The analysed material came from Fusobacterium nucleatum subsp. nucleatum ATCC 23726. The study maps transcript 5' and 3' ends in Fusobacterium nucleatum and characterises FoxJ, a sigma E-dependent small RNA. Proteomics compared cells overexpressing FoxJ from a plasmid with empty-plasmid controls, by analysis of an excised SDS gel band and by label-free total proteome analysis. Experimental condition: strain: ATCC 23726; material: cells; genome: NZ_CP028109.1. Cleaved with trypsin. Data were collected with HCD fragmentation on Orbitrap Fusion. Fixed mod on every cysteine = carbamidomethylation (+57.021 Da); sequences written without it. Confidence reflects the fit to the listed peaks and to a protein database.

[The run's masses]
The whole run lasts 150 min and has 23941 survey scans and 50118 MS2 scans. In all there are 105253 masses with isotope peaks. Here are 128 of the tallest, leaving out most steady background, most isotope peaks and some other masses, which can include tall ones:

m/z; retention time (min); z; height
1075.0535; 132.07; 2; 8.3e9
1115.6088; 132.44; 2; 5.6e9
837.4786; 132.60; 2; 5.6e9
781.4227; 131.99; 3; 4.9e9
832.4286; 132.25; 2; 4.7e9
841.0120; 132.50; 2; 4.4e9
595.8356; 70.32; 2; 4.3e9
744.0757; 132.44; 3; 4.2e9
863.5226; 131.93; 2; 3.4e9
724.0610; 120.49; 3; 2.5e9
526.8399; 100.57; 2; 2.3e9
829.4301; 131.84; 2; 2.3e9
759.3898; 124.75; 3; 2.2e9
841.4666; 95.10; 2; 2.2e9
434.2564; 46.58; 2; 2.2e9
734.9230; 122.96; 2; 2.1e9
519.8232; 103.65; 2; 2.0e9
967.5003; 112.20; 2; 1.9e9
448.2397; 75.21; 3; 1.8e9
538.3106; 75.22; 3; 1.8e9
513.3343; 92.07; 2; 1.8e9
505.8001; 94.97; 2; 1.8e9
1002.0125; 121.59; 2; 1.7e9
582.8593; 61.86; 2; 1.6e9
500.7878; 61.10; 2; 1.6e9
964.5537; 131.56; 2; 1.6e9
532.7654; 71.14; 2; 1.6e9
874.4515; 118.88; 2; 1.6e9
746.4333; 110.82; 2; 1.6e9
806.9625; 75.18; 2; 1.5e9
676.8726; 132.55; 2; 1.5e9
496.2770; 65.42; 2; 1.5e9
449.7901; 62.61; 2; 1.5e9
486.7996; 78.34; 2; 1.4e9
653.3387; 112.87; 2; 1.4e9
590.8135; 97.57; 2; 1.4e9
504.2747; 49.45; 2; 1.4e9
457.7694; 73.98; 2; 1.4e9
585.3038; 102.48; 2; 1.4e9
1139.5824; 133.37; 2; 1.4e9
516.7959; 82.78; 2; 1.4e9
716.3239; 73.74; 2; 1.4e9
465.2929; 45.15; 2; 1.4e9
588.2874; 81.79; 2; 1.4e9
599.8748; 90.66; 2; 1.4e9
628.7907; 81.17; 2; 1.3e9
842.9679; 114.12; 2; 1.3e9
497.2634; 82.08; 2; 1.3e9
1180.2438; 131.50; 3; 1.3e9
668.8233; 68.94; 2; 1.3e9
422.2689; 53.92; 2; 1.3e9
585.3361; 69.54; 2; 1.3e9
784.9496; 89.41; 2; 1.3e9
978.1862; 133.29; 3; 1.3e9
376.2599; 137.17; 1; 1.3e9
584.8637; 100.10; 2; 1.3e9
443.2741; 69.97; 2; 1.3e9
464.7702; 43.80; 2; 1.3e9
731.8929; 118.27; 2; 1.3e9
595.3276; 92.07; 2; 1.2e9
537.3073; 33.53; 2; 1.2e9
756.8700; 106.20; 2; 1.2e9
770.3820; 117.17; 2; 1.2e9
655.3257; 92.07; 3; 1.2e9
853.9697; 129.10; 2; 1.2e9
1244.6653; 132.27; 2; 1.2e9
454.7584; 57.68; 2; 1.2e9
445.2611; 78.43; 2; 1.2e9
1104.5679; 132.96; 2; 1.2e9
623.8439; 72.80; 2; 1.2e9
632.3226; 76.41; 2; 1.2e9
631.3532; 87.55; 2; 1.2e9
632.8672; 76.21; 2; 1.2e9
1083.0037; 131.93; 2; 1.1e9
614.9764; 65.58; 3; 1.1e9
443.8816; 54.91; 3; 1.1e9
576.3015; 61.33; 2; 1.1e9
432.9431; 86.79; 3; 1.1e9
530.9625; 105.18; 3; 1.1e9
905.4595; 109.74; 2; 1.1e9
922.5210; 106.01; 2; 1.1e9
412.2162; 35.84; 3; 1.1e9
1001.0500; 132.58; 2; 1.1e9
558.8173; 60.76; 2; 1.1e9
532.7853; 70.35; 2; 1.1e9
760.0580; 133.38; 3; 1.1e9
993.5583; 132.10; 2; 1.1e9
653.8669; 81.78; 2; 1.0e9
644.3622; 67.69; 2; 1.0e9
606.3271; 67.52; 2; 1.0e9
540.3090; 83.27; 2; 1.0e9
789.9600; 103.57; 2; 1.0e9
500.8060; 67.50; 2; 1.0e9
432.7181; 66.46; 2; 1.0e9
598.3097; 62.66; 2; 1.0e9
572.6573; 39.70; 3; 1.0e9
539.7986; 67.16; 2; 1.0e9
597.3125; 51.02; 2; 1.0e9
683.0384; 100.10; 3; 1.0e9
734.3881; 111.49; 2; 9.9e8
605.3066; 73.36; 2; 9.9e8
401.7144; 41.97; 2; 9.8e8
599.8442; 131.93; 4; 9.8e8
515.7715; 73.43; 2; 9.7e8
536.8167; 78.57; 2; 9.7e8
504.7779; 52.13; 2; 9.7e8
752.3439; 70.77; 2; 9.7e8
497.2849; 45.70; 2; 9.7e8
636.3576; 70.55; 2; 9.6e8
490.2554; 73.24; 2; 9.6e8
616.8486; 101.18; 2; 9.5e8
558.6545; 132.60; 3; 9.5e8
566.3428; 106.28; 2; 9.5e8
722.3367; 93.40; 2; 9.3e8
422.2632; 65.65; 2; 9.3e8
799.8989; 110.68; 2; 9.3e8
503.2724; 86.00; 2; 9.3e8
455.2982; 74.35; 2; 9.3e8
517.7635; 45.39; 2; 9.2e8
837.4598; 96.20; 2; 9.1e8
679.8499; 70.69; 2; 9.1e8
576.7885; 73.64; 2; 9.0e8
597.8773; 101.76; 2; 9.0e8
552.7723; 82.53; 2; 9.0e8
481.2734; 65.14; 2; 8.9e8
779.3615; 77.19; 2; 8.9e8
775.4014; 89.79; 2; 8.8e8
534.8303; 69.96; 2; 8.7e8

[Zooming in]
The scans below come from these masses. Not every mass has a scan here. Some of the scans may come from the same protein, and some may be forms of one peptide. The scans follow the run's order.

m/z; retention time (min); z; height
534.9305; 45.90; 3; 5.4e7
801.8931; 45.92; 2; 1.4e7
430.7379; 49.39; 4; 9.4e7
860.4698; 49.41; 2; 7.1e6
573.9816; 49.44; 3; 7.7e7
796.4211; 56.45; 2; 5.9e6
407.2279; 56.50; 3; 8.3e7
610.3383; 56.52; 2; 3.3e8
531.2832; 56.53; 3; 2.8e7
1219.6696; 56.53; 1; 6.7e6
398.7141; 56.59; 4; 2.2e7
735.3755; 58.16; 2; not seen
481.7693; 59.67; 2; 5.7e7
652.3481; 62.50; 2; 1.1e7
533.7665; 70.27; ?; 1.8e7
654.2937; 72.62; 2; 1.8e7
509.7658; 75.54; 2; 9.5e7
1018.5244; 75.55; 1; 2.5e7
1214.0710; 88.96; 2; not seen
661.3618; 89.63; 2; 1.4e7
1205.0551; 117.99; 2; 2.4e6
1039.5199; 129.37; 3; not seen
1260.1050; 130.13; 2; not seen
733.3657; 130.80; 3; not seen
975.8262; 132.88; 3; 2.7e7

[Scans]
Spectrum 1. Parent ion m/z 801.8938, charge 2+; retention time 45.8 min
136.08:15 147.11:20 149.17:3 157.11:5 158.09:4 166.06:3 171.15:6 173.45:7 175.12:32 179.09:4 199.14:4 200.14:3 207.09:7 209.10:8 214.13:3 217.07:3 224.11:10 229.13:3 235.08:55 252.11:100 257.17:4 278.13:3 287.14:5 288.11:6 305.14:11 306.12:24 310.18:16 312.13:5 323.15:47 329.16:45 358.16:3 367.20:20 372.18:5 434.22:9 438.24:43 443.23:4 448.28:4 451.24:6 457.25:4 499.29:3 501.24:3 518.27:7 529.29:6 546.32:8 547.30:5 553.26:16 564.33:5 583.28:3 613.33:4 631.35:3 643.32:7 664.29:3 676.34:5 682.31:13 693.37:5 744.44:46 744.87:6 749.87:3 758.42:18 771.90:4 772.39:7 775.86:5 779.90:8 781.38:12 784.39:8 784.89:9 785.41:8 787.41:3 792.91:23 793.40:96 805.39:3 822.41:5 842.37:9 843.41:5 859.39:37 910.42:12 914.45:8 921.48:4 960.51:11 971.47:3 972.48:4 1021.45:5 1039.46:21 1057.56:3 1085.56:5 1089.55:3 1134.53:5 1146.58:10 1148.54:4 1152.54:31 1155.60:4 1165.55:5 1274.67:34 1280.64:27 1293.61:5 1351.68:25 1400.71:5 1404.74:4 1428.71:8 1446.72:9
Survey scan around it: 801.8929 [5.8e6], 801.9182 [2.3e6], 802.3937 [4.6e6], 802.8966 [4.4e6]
Assignments: 147.11 y1 +K; 310.18 y2 +Y; 367.20 y3 +G; 438.24 y4 +A; 553.26 y5 +D; 682.31 y6 +E; 781.38 y7 +V; 910.42 y8 +E; 1039.46 y9 +E; 1152.54 y10 +L; 1280.64 y11 +K; 1351.68 y12 +A; 676.34 y12 2+; 744.87 y13 2+ +H; 252.11 b2 +NH; 323.15 b3 +A; 451.24 b4 +K; 564.33 b5 +L; 693.37 b6 +E; 822.41 b7 +E; 921.48 b8 +V; 1165.55 b10 +ED; 583.28 b10 2+; 1293.61 b12 +AG; 664.29 y6-H2O; 1021.45 y9-H2O; 1134.53 y10-H2O; 235.08 b2-NH3; 305.14 b3-H2O; 306.12 b3-NH3; 434.22 b4-NH3; 546.32 b5-H2O; 547.30 b5-NH3; 805.39 b7-NH3; 224.11 a2; 200.14 int. AK; 209.10 int. HA; 358.16 int. EEV; 372.18 int. LEE; 136.08 immonium Y
Proposed peptide: NHAKLEEVEDAGYK
P(correct): 0.99
Could also be: -
Apparently also in the isolation window: RGDKGETDLLGGSAAR (2+, m/z 801.92): 175.12 y1; 214.13 b2; 329.16 b3; 457.25 b4; 518.27 y6; 631.35 y7; 643.32 b6; 744.44 y8; 859.39 b8; 960.51 y10; 972.48 b9; 1085.56 b10; 1089.55 y11; 1146.58 y12; 1274.67 y13; 1428.71 b15; 1446.72 y15

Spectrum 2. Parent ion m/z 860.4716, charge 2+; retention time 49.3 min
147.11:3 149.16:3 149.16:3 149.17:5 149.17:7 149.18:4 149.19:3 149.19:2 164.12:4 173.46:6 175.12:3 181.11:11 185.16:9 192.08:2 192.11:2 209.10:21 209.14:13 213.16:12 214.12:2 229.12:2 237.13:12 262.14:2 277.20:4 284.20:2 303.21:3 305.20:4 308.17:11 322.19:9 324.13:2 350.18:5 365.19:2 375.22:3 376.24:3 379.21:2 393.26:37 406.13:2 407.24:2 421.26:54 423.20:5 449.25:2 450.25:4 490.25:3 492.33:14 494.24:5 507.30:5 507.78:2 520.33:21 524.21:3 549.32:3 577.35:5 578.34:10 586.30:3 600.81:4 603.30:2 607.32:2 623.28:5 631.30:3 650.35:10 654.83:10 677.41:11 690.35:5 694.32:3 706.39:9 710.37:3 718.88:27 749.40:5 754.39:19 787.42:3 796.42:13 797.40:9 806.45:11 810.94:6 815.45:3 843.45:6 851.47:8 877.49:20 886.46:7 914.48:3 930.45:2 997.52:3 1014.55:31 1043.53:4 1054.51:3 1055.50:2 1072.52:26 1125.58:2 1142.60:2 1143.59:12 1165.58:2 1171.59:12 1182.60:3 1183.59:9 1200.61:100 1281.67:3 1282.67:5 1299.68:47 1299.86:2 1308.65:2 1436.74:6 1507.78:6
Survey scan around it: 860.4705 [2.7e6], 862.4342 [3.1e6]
Assignments: 147.11 y1 +K; 303.21 y2 +R; 507.30 y4 +GF; 578.34 y5 +A; 677.41 y6 +V; 806.45 y7 +E; 877.49 y8 +A; 1014.55 y9 +H; 507.78 y9 2+; 1143.59 y10 +E; 1200.61 y11 +G; 600.81 y11 2+; 1299.68 y12 +V; 650.35 y12 2+; 1436.74 y13 +H; 718.88 y13 2+; 1507.78 y14 +A; 754.39 y14 2+; 810.94 y15 2+ +L; 213.16 b2 +VL; 284.20 b3 +A; 421.26 b4 +H; 520.33 b5 +V; 577.35 b6 +G; 706.39 b7 +E; 843.45 b8 +H; 914.48 b9 +A; 1043.53 b10 +E; 1142.60 b11 +V; 607.32 b12 2+ +A; 787.42 b15 2+ +GFR; 997.52 y9-NH3; 1125.58 y10-H2O; 1182.60 y11-H2O; 1183.59 y11-NH3; 1281.67 y12-H2O; 1282.67 y12-NH3; 710.37 y13-NH3 2+; 185.16 a2; 393.26 a4; 492.33 a5; 815.45 a8; 851.47 prec-H2O 2+; 181.11 int. AH-CO; 209.10 int. AH; 209.14 int. HV-CO; 229.12 int. EV; 237.13 int. HV; 308.17 int. AHV; 322.19 int. LAH; 324.13 int. GEH; 365.19 int. AHVG; 423.20 int. HVGE
Proposed peptide: VLAHVGEHAEVAGFRK
P(correct): 0.99
Could also be: -

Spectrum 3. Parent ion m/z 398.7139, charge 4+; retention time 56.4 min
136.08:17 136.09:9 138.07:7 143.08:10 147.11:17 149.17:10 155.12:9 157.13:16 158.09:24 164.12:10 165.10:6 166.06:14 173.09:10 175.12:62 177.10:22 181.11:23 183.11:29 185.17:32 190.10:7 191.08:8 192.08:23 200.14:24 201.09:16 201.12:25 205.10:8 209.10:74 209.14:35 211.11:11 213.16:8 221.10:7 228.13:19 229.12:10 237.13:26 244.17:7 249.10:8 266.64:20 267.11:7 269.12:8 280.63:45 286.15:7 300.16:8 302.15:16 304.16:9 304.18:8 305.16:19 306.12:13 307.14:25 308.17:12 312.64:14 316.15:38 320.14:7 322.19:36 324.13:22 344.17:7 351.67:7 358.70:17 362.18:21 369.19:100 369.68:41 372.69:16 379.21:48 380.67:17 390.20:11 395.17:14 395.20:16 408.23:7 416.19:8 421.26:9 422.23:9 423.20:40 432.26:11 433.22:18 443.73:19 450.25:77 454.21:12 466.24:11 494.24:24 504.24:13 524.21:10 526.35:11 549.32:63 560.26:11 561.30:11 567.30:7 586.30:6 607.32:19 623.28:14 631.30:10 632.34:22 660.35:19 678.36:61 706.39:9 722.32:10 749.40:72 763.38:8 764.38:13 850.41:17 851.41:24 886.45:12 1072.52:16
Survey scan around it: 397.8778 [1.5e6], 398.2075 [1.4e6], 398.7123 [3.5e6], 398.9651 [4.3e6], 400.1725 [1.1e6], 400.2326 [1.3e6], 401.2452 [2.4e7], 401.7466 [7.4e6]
Compared with scan 2, the neutral mass is about 128.10 Da lighter. The peaks in common include scan 2's b2, b4, b7 and b12 2+. Shifted by that mass: scan 2's y4 to 379.21 (y3 here), y5 to 450.25 (y4 here), y6 to 549.32 (y5 here), y7 to 678.36 (y6 here), y8 to 749.40 (y7 here).
Assignments: 175.12 y1 +R; 322.19 y2 +F; 379.21 y3 +G; 450.25 y4 +A; 549.32 y5 +V; 678.36 y6 +E; 749.40 y7 +A; 886.45 y8 +H; 443.73 y8 2+; 1072.52 y10 +GE; 586.30 y11 2+ +V; 213.16 b2 +VL; 421.26 b4 +AH; 706.39 b7 +VGE; 422.23 b8 2+ +H; 607.32 b12 2+; 158.09 y1-NH3; 304.18 y2-H2O; 305.16 y2-NH3; 362.18 y3-NH3; 433.22 y4-NH3; 660.35 y6-H2O; 185.17 a2; 300.16 int. AEV; 306.12 int. GEH-H2O; 308.17 int. AHV; 324.13 int. GEH; 395.17 int. GEHA; 423.20 int. HVGE
Proposed peptide: VLAHVGEHAEVAGFR
P(correct): 0.99
Could also be: -
Apparently also in the isolation window: LNLSMAEERK (3+, m/z 397.54): 147.11 y1; 228.13 b2; 432.26 y3; 561.30 y4; 632.34 y5; 763.38 y6; 850.41 y7

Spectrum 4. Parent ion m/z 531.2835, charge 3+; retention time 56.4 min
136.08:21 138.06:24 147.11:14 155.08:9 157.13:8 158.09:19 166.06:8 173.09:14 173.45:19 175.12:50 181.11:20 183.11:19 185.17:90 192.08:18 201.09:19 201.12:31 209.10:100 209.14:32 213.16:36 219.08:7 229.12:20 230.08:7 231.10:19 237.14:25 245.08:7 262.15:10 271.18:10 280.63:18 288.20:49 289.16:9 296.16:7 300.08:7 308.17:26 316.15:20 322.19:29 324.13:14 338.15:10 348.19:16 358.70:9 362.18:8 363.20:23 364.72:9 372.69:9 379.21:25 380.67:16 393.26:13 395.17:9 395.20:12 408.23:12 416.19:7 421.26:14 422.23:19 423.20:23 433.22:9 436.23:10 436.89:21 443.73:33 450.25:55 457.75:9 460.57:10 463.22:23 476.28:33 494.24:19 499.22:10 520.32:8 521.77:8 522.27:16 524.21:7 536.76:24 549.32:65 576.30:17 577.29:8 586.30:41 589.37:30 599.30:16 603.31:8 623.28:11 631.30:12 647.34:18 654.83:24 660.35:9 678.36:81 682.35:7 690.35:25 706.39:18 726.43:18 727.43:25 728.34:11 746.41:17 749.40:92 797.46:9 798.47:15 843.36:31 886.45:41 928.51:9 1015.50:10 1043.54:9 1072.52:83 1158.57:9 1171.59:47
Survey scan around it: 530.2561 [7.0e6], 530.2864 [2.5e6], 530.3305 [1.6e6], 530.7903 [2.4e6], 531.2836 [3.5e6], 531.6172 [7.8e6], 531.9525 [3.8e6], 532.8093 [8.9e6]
Same neutral mass as scan 3, in a different charge state and at about the same time. The peaks in common include that scan's y4, y5, y6, y7, y8, y8 2+, y10 and y11 2+.
Assignments: 175.12 y1 +R; 322.19 y2 +F; 379.21 y3 +G; 450.25 y4 +A; 549.32 y5 +V; 678.36 y6 +E; 749.40 y7 +A; 886.45 y8 +H; 443.73 y8 2+; 1015.50 y9 +E; 1072.52 y10 +G; 536.76 y10 2+; 1171.59 y11 +V; 586.30 y11 2+; 654.83 y12 2+ +H; 436.89 y12 3+; 690.35 y13 2+ +A; 460.57 y13 3+; 213.16 b2 +VL; 421.26 b4 +AH; 520.32 b5 +V; 706.39 b7 +GE; 422.23 b8 2+ +H; 457.75 b9 2+ +A; 1043.54 b10 +E; 522.27 b10 2+; 158.09 y1-NH3; 362.18 y3-NH3; 433.22 y4-NH3; 660.35 y6-H2O; 577.29 y11-H2O 2+; 185.17 a2; 393.26 a4; 173.09 int. AE-CO; 181.11 int. AH-CO; 201.09 int. AE; 201.12 int. EV-CO; 209.10 int. AH; 209.14 int. HV-CO; 229.12 int. EV; 237.14 int. HV; 308.17 int. AHV; 324.13 int. GEH; 338.15 int. EHA; 395.17 int. GEHA; 423.20 int. HVGE
Proposed peptide: VLAHVGEHAEVAGFR
P(correct): 0.99
Could also be: -

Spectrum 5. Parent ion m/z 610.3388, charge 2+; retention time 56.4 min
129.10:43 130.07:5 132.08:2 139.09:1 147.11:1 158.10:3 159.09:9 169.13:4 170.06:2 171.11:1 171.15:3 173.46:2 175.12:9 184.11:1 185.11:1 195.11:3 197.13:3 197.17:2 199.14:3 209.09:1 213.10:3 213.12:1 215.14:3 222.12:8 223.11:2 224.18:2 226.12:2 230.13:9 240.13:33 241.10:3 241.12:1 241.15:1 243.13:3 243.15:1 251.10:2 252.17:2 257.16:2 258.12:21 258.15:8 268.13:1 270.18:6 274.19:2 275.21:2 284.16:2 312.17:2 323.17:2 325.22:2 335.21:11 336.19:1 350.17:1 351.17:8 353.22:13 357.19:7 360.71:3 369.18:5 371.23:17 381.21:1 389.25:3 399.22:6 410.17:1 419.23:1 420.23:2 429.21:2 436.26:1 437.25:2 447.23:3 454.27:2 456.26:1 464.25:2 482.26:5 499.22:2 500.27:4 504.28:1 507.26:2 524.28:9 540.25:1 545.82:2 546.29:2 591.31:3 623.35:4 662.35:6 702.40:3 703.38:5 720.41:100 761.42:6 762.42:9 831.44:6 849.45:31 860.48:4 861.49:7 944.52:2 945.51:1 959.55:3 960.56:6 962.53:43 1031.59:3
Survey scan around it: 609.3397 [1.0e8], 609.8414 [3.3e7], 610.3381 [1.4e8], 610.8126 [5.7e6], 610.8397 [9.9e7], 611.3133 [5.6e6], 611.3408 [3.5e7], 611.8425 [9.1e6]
Assignments: 175.12 y1 +R; 274.19 y2 +V; 437.25 y3 +Y; 524.28 y4 +S; 623.35 y5 +V; 720.41 y6 +P; 360.71 y6 2+; 849.45 y7 +E; 962.53 y8 +L; 545.82 y9 2+ +K; 258.15 b2 +EK; 371.23 b3 +L; 500.27 b4 +E; 257.16 y2-NH3; 420.23 y3-NH3; 507.26 y4-NH3; 702.40 y6-H2O; 703.38 y6-NH3; 831.44 y7-H2O; 944.52 y8-H2O; 945.51 y8-NH3; 240.13 b2-H2O; 241.12 b2-NH3; 353.22 b3-H2O; 482.26 b4-H2O; 169.13 int. PV-CO; 197.13 int. PV; 215.14 int. LE-CO; 223.11 int. SY-CO; 243.13 int. LE; 251.10 int. SY; 284.16 int. PVS; 350.17 int. VSY; 447.23 int. PVSY; 546.29 int. PVSYV
Proposed peptide: EKLEPVSYVR
P(correct): 0.99
Could also be: -
Apparently also in the isolation window: WAVVVASDNKK (2+, m/z 608.84): 147.11 y1; 258.12 b2; 275.21 y2; 357.19 b3; 389.25 y3; 456.26 b4; 504.28 y4; 591.31 y5; 662.35 y6; 761.42 y7; 860.48 y8; 959.55 y9

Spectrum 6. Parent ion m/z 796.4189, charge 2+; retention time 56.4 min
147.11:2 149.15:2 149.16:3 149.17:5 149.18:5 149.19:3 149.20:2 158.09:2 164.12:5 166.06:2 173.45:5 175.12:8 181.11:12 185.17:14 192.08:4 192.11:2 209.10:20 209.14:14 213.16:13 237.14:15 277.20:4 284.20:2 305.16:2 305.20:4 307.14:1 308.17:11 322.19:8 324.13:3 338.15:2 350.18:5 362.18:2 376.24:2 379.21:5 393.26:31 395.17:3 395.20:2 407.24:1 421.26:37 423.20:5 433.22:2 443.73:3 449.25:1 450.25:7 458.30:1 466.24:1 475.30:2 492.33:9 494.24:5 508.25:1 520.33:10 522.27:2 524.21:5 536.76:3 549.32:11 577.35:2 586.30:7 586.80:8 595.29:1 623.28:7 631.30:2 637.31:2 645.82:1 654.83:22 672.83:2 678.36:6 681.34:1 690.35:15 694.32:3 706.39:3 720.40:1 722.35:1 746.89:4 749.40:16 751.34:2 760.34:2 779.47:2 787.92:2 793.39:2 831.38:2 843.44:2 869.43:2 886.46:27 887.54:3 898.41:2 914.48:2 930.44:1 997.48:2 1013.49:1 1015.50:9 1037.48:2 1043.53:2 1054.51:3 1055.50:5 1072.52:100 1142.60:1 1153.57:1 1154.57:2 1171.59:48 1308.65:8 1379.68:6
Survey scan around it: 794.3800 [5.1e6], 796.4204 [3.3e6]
The same neutral mass as scan 3, in a different charge state and at about the same time. Recurring here: scan 3's y4, y5, y6, y7, y8, y8 2+, y10 and y11 2+.
Assignments: 175.12 y1 +R; 322.19 y2 +F; 379.21 y3 +G; 450.25 y4 +A; 549.32 y5 +V; 678.36 y6 +E; 749.40 y7 +A; 886.46 y8 +H; 443.73 y8 2+; 1015.50 y9 +E; 508.25 y9 2+; 1072.52 y10 +G; 536.76 y10 2+; 1171.59 y11 +V; 586.30 y11 2+; 1308.65 y12 +H; 654.83 y12 2+; 1379.68 y13 +A; 690.35 y13 2+; 746.89 y14 2+ +L; 213.16 b2 +VL; 284.20 b3 +A; 421.26 b4 +H; 520.33 b5 +V; 577.35 b6 +G; 706.39 b7 +E; 843.44 b8 +H; 914.48 b9 +A; 1043.53 b10 +E; 522.27 b10 2+; 1142.60 b11 +V; 158.09 y1-NH3; 305.16 y2-NH3; 362.18 y3-NH3; 433.22 y4-NH3; 869.43 y8-NH3; 997.48 y9-H2O; 1054.51 y10-H2O; 1055.50 y10-NH3; 1153.57 y11-H2O; 1154.57 y11-NH3; 645.82 y12-H2O 2+; 681.34 y13-H2O 2+; 185.17 a2; 393.26 a4; 492.33 a5; 181.11 int. AH-CO; 209.10 int. AH; 209.14 int. HV-CO; 237.14 int. HV; 308.17 int. AHV; 324.13 int. GEH; 338.15 int. EHA; 395.17 int. GEHA; 423.20 int. HVGE; 586.80 y11 2+ isotope
Proposed peptide: VLAHVGEHAEVAGFR
P(correct): 0.99
Could also be: -

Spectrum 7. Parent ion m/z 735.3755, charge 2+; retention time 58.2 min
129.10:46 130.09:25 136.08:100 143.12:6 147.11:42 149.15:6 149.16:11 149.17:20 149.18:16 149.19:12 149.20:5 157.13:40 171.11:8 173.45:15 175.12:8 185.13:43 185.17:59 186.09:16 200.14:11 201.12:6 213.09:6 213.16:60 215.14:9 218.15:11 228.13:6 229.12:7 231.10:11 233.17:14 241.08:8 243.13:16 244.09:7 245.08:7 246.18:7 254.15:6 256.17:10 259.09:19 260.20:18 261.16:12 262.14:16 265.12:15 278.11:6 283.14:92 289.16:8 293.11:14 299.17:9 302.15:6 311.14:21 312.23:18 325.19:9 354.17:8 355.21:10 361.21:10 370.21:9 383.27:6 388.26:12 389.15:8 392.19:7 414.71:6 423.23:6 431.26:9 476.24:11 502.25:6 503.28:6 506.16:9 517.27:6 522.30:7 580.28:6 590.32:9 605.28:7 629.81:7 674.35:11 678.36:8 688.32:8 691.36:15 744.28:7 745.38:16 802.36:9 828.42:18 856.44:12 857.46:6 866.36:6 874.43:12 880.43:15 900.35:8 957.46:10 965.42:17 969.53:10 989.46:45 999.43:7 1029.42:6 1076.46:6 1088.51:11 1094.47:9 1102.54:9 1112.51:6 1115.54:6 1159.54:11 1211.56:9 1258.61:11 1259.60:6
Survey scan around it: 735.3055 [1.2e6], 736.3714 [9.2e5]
Assignments: 147.11 y1 +K; 218.15 y2 +A; 355.21 y3 +H; 856.44 y7; 969.53 y8 +I; 259.09 b2 +EE; 1115.54 b9; 129.10 y1-H2O; 130.09 y1-NH3; 200.14 y2-H2O; 201.12 y2-NH3; 241.08 b2-H2O; 354.17 b3-H2O; 231.10 a2
Proposed peptide: EELEIMVRN[Deamidated]HAK
P(correct): 0.80
Could also be: -

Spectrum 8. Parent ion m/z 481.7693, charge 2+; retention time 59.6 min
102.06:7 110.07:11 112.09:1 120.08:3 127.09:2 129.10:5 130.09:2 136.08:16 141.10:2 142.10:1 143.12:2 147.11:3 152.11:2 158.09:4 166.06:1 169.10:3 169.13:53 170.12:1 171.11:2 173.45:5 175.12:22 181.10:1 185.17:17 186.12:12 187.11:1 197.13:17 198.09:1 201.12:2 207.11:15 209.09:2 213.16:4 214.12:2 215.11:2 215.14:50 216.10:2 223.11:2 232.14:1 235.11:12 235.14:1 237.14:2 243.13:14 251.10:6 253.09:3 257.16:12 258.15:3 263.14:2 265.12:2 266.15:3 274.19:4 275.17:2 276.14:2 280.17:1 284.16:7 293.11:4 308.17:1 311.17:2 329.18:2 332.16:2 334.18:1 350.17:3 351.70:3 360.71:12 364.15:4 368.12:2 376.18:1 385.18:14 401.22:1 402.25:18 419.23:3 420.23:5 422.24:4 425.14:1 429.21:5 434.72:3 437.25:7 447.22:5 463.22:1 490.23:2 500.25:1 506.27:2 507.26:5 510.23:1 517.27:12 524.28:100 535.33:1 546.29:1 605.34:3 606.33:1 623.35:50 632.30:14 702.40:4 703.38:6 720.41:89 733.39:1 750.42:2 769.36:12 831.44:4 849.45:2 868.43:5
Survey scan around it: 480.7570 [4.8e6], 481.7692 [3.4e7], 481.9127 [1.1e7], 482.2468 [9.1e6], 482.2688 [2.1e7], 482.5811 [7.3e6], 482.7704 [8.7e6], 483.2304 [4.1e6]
Relative to scan 5, this peptide measures about 257.14 Da lighter. Recurring here: scan 5's y1, y2, y3, y4, y5, y6, y6 2+ and y7. Moved by the same mass: scan 5's b4 to 243.13 (b2 here).
Assignments: 175.12 y1 +R; 274.19 y2 +V; 437.25 y3 +Y; 524.28 y4 +S; 623.35 y5 +V; 720.41 y6 +P; 360.71 y6 2+; 849.45 y7 +E; 243.13 b2 +LE; 158.09 y1-NH3; 257.16 y2-NH3; 420.23 y3-NH3; 506.27 y4-H2O; 507.26 y4-NH3; 605.34 y5-H2O; 606.33 y5-NH3; 702.40 y6-H2O; 703.38 y6-NH3; 351.70 y6-H2O 2+; 831.44 y7-H2O; 215.14 a2; 169.10 int. VS-H2O; 169.13 int. PV-CO; 187.11 int. VS; 197.13 int. PV; 223.11 int. SY-CO; 235.14 int. YV-CO; 251.10 int. SY; 263.14 int. YV; 266.15 int. PVS-H2O; 284.16 int. PVS; 332.16 int. VSY-H2O; 350.17 int. VSY; 447.22 int. PVSY; 546.29 int. PVSYV; 102.06 immonium E; 112.09 immonium R-NH3; 136.08 immonium Y
Proposed peptide: LEPVSYVR
P(correct): 0.99
Could also be: -

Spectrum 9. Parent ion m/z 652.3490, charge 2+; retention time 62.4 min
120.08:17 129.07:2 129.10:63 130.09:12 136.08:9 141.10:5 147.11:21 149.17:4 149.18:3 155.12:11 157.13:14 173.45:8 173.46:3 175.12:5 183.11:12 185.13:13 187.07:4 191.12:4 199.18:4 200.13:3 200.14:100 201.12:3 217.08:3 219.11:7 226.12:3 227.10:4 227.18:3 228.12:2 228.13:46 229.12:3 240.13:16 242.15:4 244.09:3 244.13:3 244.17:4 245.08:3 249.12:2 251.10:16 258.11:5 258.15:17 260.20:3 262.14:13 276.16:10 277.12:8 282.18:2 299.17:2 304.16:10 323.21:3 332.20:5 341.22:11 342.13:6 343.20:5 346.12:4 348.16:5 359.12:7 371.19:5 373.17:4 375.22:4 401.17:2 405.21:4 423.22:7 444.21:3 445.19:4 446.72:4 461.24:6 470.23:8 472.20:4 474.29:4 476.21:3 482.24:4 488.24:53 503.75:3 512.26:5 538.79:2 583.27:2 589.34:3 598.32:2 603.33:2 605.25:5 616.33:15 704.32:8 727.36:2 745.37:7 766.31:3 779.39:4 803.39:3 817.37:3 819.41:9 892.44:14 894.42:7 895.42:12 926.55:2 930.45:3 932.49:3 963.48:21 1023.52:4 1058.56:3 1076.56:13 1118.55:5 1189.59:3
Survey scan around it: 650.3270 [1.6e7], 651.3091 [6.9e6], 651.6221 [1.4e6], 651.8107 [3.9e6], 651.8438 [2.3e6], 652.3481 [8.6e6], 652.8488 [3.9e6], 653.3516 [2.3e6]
Assignments: 147.11 y1 +K; 262.14 y2 +D; 488.24 y4 +PE; 616.33 y5 +K; 745.37 y6 +E; 892.44 y7 +F; 446.72 y7 2+; 963.48 y8 +A; 482.24 y8 2+; 1076.56 y9 +I; 538.79 y9 2+; 228.13 b2 +NI; 341.22 b3 +I; 129.10 y1-H2O; 130.09 y1-NH3; 244.13 y2-H2O; 373.17 y3-H2O; 470.23 y4-H2O; 598.32 y5-H2O; 727.36 y6-H2O; 1058.56 y9-H2O; 323.21 b3-H2O; 200.14 a2; 157.13 int. IA-CO; 185.13 int. IA; 191.12 int. AF-CO; 199.18 int. II-CO; 217.08 int. ED-CO; 219.11 int. AF; 227.10 int. PE; 227.18 int. II; 240.13 int. EK-H2O; 245.08 int. ED; 249.12 int. FE-CO; 258.15 int. EK; 277.12 int. FE; 332.20 int. IAF; 342.13 int. PED; 348.16 int. AFE; 405.21 int. FEK; 461.24 int. IAFE; 120.08 immonium F
Proposed peptide: NIIAFEKPEDK
P(correct): 0.99
Could also be: -

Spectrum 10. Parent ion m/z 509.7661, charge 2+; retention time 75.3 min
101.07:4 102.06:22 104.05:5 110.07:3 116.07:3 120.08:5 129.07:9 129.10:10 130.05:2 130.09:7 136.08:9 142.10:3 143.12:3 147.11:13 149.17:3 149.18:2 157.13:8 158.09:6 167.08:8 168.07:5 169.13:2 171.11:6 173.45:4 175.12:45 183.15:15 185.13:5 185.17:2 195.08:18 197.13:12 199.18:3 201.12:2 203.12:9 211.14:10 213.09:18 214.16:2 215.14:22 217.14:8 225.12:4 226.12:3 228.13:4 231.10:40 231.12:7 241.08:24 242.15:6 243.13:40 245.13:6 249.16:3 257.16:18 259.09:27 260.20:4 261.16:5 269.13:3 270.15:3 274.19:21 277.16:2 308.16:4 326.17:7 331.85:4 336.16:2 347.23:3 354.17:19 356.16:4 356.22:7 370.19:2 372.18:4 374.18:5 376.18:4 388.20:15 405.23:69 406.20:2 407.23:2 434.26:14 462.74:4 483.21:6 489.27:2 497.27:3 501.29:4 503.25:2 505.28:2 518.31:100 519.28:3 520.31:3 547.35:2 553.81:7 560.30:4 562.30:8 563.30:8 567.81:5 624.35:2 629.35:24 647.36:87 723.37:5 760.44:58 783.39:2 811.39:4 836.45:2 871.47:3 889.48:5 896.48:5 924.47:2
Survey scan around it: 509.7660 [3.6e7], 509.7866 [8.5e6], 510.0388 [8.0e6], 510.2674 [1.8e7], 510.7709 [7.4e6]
Assignments: 175.12 y1 +R; 274.19 y2 +V; 405.23 y3 +M; 518.31 y4 +I; 647.36 y5 +E; 760.44 y6 +L; 889.48 y7 +E; 259.09 b2 +EE; 372.18 b3 +L; 158.09 y1-NH3; 257.16 y2-NH3; 388.20 y3-NH3; 501.29 y4-NH3; 629.35 y5-H2O; 871.47 y7-H2O; 241.08 b2-H2O; 354.17 b3-H2O; 483.21 b4-H2O; 102.06 a1; 231.10 a2; 203.12 int. MV-CO; 215.14 int. EL-CO; 217.14 int. IM-CO; 225.12 int. EL-H2O; 231.12 int. MV; 243.13 int. EL; 245.13 int. IM; 356.16 int. EIM-H2O; 356.22 int. LEI; 374.18 int. EIM; 104.05 immonium M
Proposed peptide: EELEIMVR
P(correct): 0.99
Could also be: -

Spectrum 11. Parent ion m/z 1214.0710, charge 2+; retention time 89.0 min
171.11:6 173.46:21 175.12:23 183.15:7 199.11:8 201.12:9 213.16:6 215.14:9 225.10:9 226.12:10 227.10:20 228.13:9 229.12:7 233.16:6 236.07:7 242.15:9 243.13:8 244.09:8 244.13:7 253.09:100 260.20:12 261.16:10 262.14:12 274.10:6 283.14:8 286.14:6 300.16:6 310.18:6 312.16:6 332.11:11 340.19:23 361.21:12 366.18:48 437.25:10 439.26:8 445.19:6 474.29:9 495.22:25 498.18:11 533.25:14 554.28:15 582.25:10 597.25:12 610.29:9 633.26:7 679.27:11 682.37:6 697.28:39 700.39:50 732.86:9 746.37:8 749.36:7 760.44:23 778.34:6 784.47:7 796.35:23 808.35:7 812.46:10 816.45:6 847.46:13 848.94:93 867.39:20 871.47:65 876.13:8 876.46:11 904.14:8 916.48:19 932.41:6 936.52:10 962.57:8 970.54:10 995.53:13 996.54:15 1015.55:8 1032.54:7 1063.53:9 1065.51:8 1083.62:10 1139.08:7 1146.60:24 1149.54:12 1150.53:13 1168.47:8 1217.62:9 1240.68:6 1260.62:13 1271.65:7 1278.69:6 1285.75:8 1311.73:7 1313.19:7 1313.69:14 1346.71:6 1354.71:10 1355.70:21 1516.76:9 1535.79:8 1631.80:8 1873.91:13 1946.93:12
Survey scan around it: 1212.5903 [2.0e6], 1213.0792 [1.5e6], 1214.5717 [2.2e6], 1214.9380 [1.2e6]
Assignments: 262.14 y2 +DK; 361.21 y3 +V; 474.29 y4 +I; 700.39 y6 +PE; 847.46 y7 +F; 1032.54 y9 +AN; 1631.80 y15; 253.09 b2 +DH; 366.18 b3 +I; 495.22 b4 +E; 582.25 b5 +S; 697.28 b6 +D; 796.35 b7 +V; 867.39 b8 +A; 1168.47 b11 +N[Deamidated]DA; 244.13 y2-H2O; 682.37 y6-H2O; 679.27 b6-H2O; 778.34 b7-H2O; 225.10 a2; 286.14 int. DVA; 300.16 int. DAI; 332.11 int. ESD; 340.19 int. PEI; 439.26 int. PEIV; 445.19 int. IESD; 554.28 int. PEIVD
Proposed peptide: DHIESDVAN[Deamidated]DAINANFPEIVDK
P(correct): 0.70
Could also be: DHIESDVANDAIN[Deamidated]ANFPEIVDK, 0.20

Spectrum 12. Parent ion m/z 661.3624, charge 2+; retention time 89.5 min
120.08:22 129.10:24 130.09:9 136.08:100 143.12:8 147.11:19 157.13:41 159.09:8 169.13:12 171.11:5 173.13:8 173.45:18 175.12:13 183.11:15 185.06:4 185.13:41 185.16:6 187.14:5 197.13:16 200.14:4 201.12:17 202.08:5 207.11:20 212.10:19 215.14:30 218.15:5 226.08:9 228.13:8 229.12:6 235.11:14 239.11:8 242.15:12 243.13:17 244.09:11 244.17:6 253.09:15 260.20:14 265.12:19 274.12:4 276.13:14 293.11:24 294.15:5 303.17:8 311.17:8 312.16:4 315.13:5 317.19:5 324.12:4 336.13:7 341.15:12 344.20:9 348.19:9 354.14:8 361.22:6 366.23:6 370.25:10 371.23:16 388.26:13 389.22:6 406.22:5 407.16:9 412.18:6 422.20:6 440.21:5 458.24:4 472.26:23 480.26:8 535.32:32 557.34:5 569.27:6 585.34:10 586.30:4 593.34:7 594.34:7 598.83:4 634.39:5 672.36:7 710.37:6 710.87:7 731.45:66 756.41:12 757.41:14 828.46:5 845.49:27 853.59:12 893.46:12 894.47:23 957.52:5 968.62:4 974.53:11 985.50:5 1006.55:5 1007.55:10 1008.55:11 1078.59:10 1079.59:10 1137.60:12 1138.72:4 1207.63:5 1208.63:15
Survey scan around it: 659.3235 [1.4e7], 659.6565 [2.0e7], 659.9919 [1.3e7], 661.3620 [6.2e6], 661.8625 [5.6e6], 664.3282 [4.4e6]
Assignments: 147.11 y1 +K; 260.20 y2 +L; 388.26 y3 +Q; 535.32 y4 +F; 634.39 y5 +V; 731.45 y6 +P; 366.23 y6 2+; 845.49 y7 +N; 974.53 y8 +E; 1137.60 y9 +Y; 1208.63 y10 +A; 185.13 b2 +IA; 348.19 b3 +Y; 129.10 y1-H2O; 130.09 y1-NH3; 370.25 y3-H2O; 371.23 y3-NH3; 828.46 y7-NH3; 157.13 a2; 311.17 int. NPV; 341.15 int. ENP; 344.20 int. PVF; 389.22 int. FQL; 407.16 int. YEN; 440.21 int. ENPV; 458.24 int. NPVF; 472.26 int. PVFQ; 585.34 int. PVFQL; 120.08 immonium F; 136.08 immonium Y
Proposed peptide: IAYENPVFQLK
P(correct): 0.99
Could also be: -

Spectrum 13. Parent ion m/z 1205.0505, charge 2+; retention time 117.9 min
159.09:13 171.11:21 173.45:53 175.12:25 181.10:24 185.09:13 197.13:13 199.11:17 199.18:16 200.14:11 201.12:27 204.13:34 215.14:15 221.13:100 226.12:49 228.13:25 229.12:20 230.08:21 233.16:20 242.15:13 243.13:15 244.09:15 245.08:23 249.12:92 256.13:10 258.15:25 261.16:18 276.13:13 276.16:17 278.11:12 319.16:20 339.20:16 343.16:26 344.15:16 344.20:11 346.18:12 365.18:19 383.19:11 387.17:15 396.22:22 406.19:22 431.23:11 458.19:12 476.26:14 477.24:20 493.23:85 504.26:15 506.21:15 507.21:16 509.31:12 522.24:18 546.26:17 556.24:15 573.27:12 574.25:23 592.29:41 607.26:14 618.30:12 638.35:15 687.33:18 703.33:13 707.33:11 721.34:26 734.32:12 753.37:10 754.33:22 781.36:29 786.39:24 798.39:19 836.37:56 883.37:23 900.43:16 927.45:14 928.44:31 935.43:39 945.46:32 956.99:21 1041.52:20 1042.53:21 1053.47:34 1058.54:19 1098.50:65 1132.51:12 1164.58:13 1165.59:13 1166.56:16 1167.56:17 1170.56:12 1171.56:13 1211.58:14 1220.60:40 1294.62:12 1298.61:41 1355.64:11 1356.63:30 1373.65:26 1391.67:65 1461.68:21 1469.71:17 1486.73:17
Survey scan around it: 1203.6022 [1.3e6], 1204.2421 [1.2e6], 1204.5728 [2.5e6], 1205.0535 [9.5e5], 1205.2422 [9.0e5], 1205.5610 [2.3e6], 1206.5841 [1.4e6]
Assignments: 204.13 y2 +GK; 319.16 y3 +D; 406.19 y4 +S; 493.23 y5 +S; 592.29 y6 +V; 721.34 y7 +E; 836.37 y8 +D; 935.43 y9 +V; 1098.50 y10 +Y; 1211.58 y11 +I; 1298.61 y12 +S; 1461.68 y13 +Y; 249.12 b2 +TF; 477.24 b4 +ID; 703.33 y7-H2O; 344.20 b3-H2O; 573.27 b5-H2O; 574.25 b5-NH3; 687.33 b6-NH3; 221.13 a2; 343.16 int. IDN; 344.15 int. VDE; 458.19 int. DNLD; 507.21 int. YVDE
Proposed peptide: TFIDNLDEYSIYVDEVSSDGK
P(correct): 0.99
Could also be: -

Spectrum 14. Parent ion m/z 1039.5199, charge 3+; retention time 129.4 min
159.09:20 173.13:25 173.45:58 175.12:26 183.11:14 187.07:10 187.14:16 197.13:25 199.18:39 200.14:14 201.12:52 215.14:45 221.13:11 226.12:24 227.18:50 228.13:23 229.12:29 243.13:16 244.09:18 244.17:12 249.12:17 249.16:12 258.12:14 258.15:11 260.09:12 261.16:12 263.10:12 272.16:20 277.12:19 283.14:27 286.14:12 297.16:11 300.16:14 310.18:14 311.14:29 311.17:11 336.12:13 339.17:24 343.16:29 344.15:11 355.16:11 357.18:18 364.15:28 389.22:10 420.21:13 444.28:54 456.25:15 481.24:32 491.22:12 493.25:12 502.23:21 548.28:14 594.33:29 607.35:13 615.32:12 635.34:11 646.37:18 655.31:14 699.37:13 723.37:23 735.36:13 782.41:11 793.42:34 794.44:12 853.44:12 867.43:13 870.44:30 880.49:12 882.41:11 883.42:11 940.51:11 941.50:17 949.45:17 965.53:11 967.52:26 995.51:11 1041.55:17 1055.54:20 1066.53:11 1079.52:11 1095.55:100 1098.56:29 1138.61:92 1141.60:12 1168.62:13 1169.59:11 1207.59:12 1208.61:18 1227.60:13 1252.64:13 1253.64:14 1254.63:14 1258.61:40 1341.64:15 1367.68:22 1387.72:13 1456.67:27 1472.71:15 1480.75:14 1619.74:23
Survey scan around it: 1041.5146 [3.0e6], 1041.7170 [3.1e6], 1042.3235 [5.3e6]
Assignments: 310.18 y2 +YK; 481.24 y4 +GN; 594.33 y5 +L; 723.37 y6 +E; 870.44 y7 +F; 1095.55 y9 +PQ; 548.28 y9 2+; 1258.61 y10 +Y; 1472.71 y12 +DV; 243.13 b2 +EI; 357.18 b3 +N; 941.50 b8; 1055.54 b9 +N; 1168.62 b10 +L; 635.34 b11 2+ +T; 1079.52 y18-H2O 2+; 339.17 b3-H2O; 1252.64 b11-NH3; 215.14 a2; 300.16 int. ELG; 343.16 int. DLN; 344.15 int. DDL; 364.15 int. TFD; 456.25 int. DLNL; 491.22 int. FDID; 502.23 int. PQFE; 615.32 int. PQFEL; 1253.64 b11-NH3 isotope; 1254.63 b11-NH3 2nd isotope
Proposed peptide: EINLKDDLNLTFDIDVYPQFELGNYK
P(correct): 0.99
Could also be: -

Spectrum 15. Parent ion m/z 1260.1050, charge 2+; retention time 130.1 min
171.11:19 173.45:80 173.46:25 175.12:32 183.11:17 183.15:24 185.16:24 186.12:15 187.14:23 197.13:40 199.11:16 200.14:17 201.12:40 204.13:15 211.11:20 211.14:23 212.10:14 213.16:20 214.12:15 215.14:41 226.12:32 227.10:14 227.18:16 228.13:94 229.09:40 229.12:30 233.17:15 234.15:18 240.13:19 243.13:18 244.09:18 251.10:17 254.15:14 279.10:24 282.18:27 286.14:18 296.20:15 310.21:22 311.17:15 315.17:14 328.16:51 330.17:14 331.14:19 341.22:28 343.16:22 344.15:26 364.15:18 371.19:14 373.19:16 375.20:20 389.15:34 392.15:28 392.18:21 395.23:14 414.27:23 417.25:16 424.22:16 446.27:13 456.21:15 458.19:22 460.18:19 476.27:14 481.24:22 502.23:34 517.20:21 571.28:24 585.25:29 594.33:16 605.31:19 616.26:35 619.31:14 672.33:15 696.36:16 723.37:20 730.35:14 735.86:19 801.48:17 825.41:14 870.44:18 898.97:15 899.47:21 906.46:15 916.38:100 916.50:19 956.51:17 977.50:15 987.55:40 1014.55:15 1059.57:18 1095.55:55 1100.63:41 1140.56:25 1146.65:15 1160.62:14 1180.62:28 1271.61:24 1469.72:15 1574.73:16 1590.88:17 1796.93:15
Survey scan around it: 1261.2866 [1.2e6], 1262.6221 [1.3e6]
Against scan 14, the neutral mass is about 597.34 Da lighter. The peaks in common include scan 14's y4, y5, y6, y7 and y9. Shifted by that mass: that scan's b9 to 458.19 (b4 here), b10 to 571.28 (b5 here).
Assignments: 424.22 y3 +NYK; 481.24 y4 +G; 594.33 y5 +L; 723.37 y6 +E; 870.44 y7 +F; 1095.55 y9 +PQ; 344.15 b3 +DDL; 458.19 b4 +N; 571.28 b5 +L; 672.33 b6 +T
Proposed peptide: DDLNLTFDIDVYPQFELGNYK
P(correct): 0.90
Could also be: -

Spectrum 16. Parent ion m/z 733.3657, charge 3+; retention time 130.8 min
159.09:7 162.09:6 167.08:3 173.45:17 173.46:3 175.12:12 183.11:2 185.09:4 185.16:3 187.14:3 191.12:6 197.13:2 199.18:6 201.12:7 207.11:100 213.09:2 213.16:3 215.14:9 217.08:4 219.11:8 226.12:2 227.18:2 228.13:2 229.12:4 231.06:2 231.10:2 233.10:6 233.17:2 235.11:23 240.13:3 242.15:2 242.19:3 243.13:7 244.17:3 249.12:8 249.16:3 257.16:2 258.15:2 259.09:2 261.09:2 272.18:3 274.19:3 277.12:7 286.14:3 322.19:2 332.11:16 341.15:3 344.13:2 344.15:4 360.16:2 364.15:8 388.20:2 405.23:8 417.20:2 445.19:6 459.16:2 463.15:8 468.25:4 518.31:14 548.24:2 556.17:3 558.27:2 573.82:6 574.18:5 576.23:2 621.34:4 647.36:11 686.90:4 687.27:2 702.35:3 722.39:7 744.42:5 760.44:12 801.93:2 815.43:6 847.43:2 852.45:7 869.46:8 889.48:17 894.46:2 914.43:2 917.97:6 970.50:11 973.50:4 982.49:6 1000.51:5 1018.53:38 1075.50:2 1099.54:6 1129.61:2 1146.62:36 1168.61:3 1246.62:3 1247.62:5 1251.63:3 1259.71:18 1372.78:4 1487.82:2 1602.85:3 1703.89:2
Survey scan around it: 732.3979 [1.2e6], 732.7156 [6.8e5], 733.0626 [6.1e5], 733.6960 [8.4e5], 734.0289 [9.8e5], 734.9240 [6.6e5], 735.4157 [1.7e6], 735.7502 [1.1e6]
Against scan 10, this peptide measures about 1179.56 Da heavier. The peaks in common include that scan's y1, y2, y3, y4, y5, y6 and y7.
Assignments: 175.12 y1 +R; 274.19 y2 +V; 405.23 y3 +M; 518.31 y4 +I; 647.36 y5 +E; 760.44 y6 +L; 889.48 y7 +E; 1018.53 y8 +E; 1146.62 y9 +K; 573.82 y9 2+; 1259.71 y10 +L; 1372.78 y11 +L; 686.90 y11 2+; 1487.82 y12 +D; 744.42 y12 2+; 1602.85 y13 +D; 801.93 y13 2+; 1703.89 y14 +T; 852.45 y14 2+; 917.97 y15 2+ +M; 982.49 y16 2+ +E; 235.11 b2 +SF; 364.15 b3 +E; 257.16 y2-NH3; 388.20 y3-NH3; 1000.51 y8-H2O; 973.50 y16-H2O 2+; 207.11 a2; 1099.54 prec 2+; 199.18 int. LL-CO; 201.12 int. DL-CO; 215.14 int. EL-CO; 217.08 int. TD; 227.18 int. LL; 229.12 int. DL; 231.06 int. DD; 231.10 int. EE-CO; 233.10 int. MT; 240.13 int. KE-H2O; 242.19 int. LK; 243.13 int. EL; 249.12 int. FE-CO; 258.15 int. KE; 259.09 int. EE; 261.09 int. EM; 277.12 int. FE; 332.11 int. TDD; 344.15 int. DDL; 445.19 int. TDDL; 463.15 int. MTDD
Proposed peptide: SFEMTDDLLKEELEIMVR
P(correct): 0.99
Could also be: -

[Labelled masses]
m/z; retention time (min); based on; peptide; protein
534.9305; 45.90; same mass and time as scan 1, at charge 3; NHAKLEEVEDAGYK; tig
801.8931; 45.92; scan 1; NHAKLEEVEDAGYK; tig
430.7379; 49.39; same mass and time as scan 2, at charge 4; VLAHVGEHAEVAGFRK; tig
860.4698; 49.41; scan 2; VLAHVGEHAEVAGFRK; tig
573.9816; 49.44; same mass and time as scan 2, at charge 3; VLAHVGEHAEVAGFRK; tig
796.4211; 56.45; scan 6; VLAHVGEHAEVAGFR; tig
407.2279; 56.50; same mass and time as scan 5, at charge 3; EKLEPVSYVR; tig
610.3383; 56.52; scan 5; EKLEPVSYVR; tig
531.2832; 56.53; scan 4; VLAHVGEHAEVAGFR; tig
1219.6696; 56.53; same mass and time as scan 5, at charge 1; EKLEPVSYVR; tig
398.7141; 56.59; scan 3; VLAHVGEHAEVAGFR; tig
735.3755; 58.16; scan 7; EELEIMVRN[Deamidated]HAK (uncertain); tig, if the peptide is right
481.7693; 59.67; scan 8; LEPVSYVR; tig
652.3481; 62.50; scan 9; NIIAFEKPEDK; Permease, YjgP/YjgQ family (D5RAD1)
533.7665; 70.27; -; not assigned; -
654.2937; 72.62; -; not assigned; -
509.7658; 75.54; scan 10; EELEIMVR; tig
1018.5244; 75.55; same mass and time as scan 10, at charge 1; EELEIMVR; tig
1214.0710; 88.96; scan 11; DHIESDVAN[Deamidated]DAINANFPEIVDK (site uncertain); tig
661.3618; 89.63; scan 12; IAYENPVFQLK; Permease, YjgP/YjgQ family (D5RAD1)
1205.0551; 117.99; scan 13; TFIDNLDEYSIYVDEVSSDGK; Permease, YjgP/YjgQ family (D5RAD1)
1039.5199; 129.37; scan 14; EINLKDDLNLTFDIDVYPQFELGNYK; tig
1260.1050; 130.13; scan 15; DDLNLTFDIDVYPQFELGNYK; tig
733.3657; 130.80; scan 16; SFEMTDDLLKEELEIMVR; tig
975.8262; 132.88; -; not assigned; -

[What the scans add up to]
- Scans 1, 2, 3, 4, 5, 6, 8, 10, 11, 14, 15 and 16: 10 peptides of Trigger factor (tig, Q8R5Z2). These scans cover residues 31-46, 60-91, 94-119 and 127-158 of its 429 residues. Scan 7 may belong here too.
- Scans 9, 12 and 13: 3 peptides of Permease, YjgP/YjgQ family (HMPREF0397_0166, D5RAD1). These scans cover residues 136-146, 149-169 and 172-182 of its 359 residues.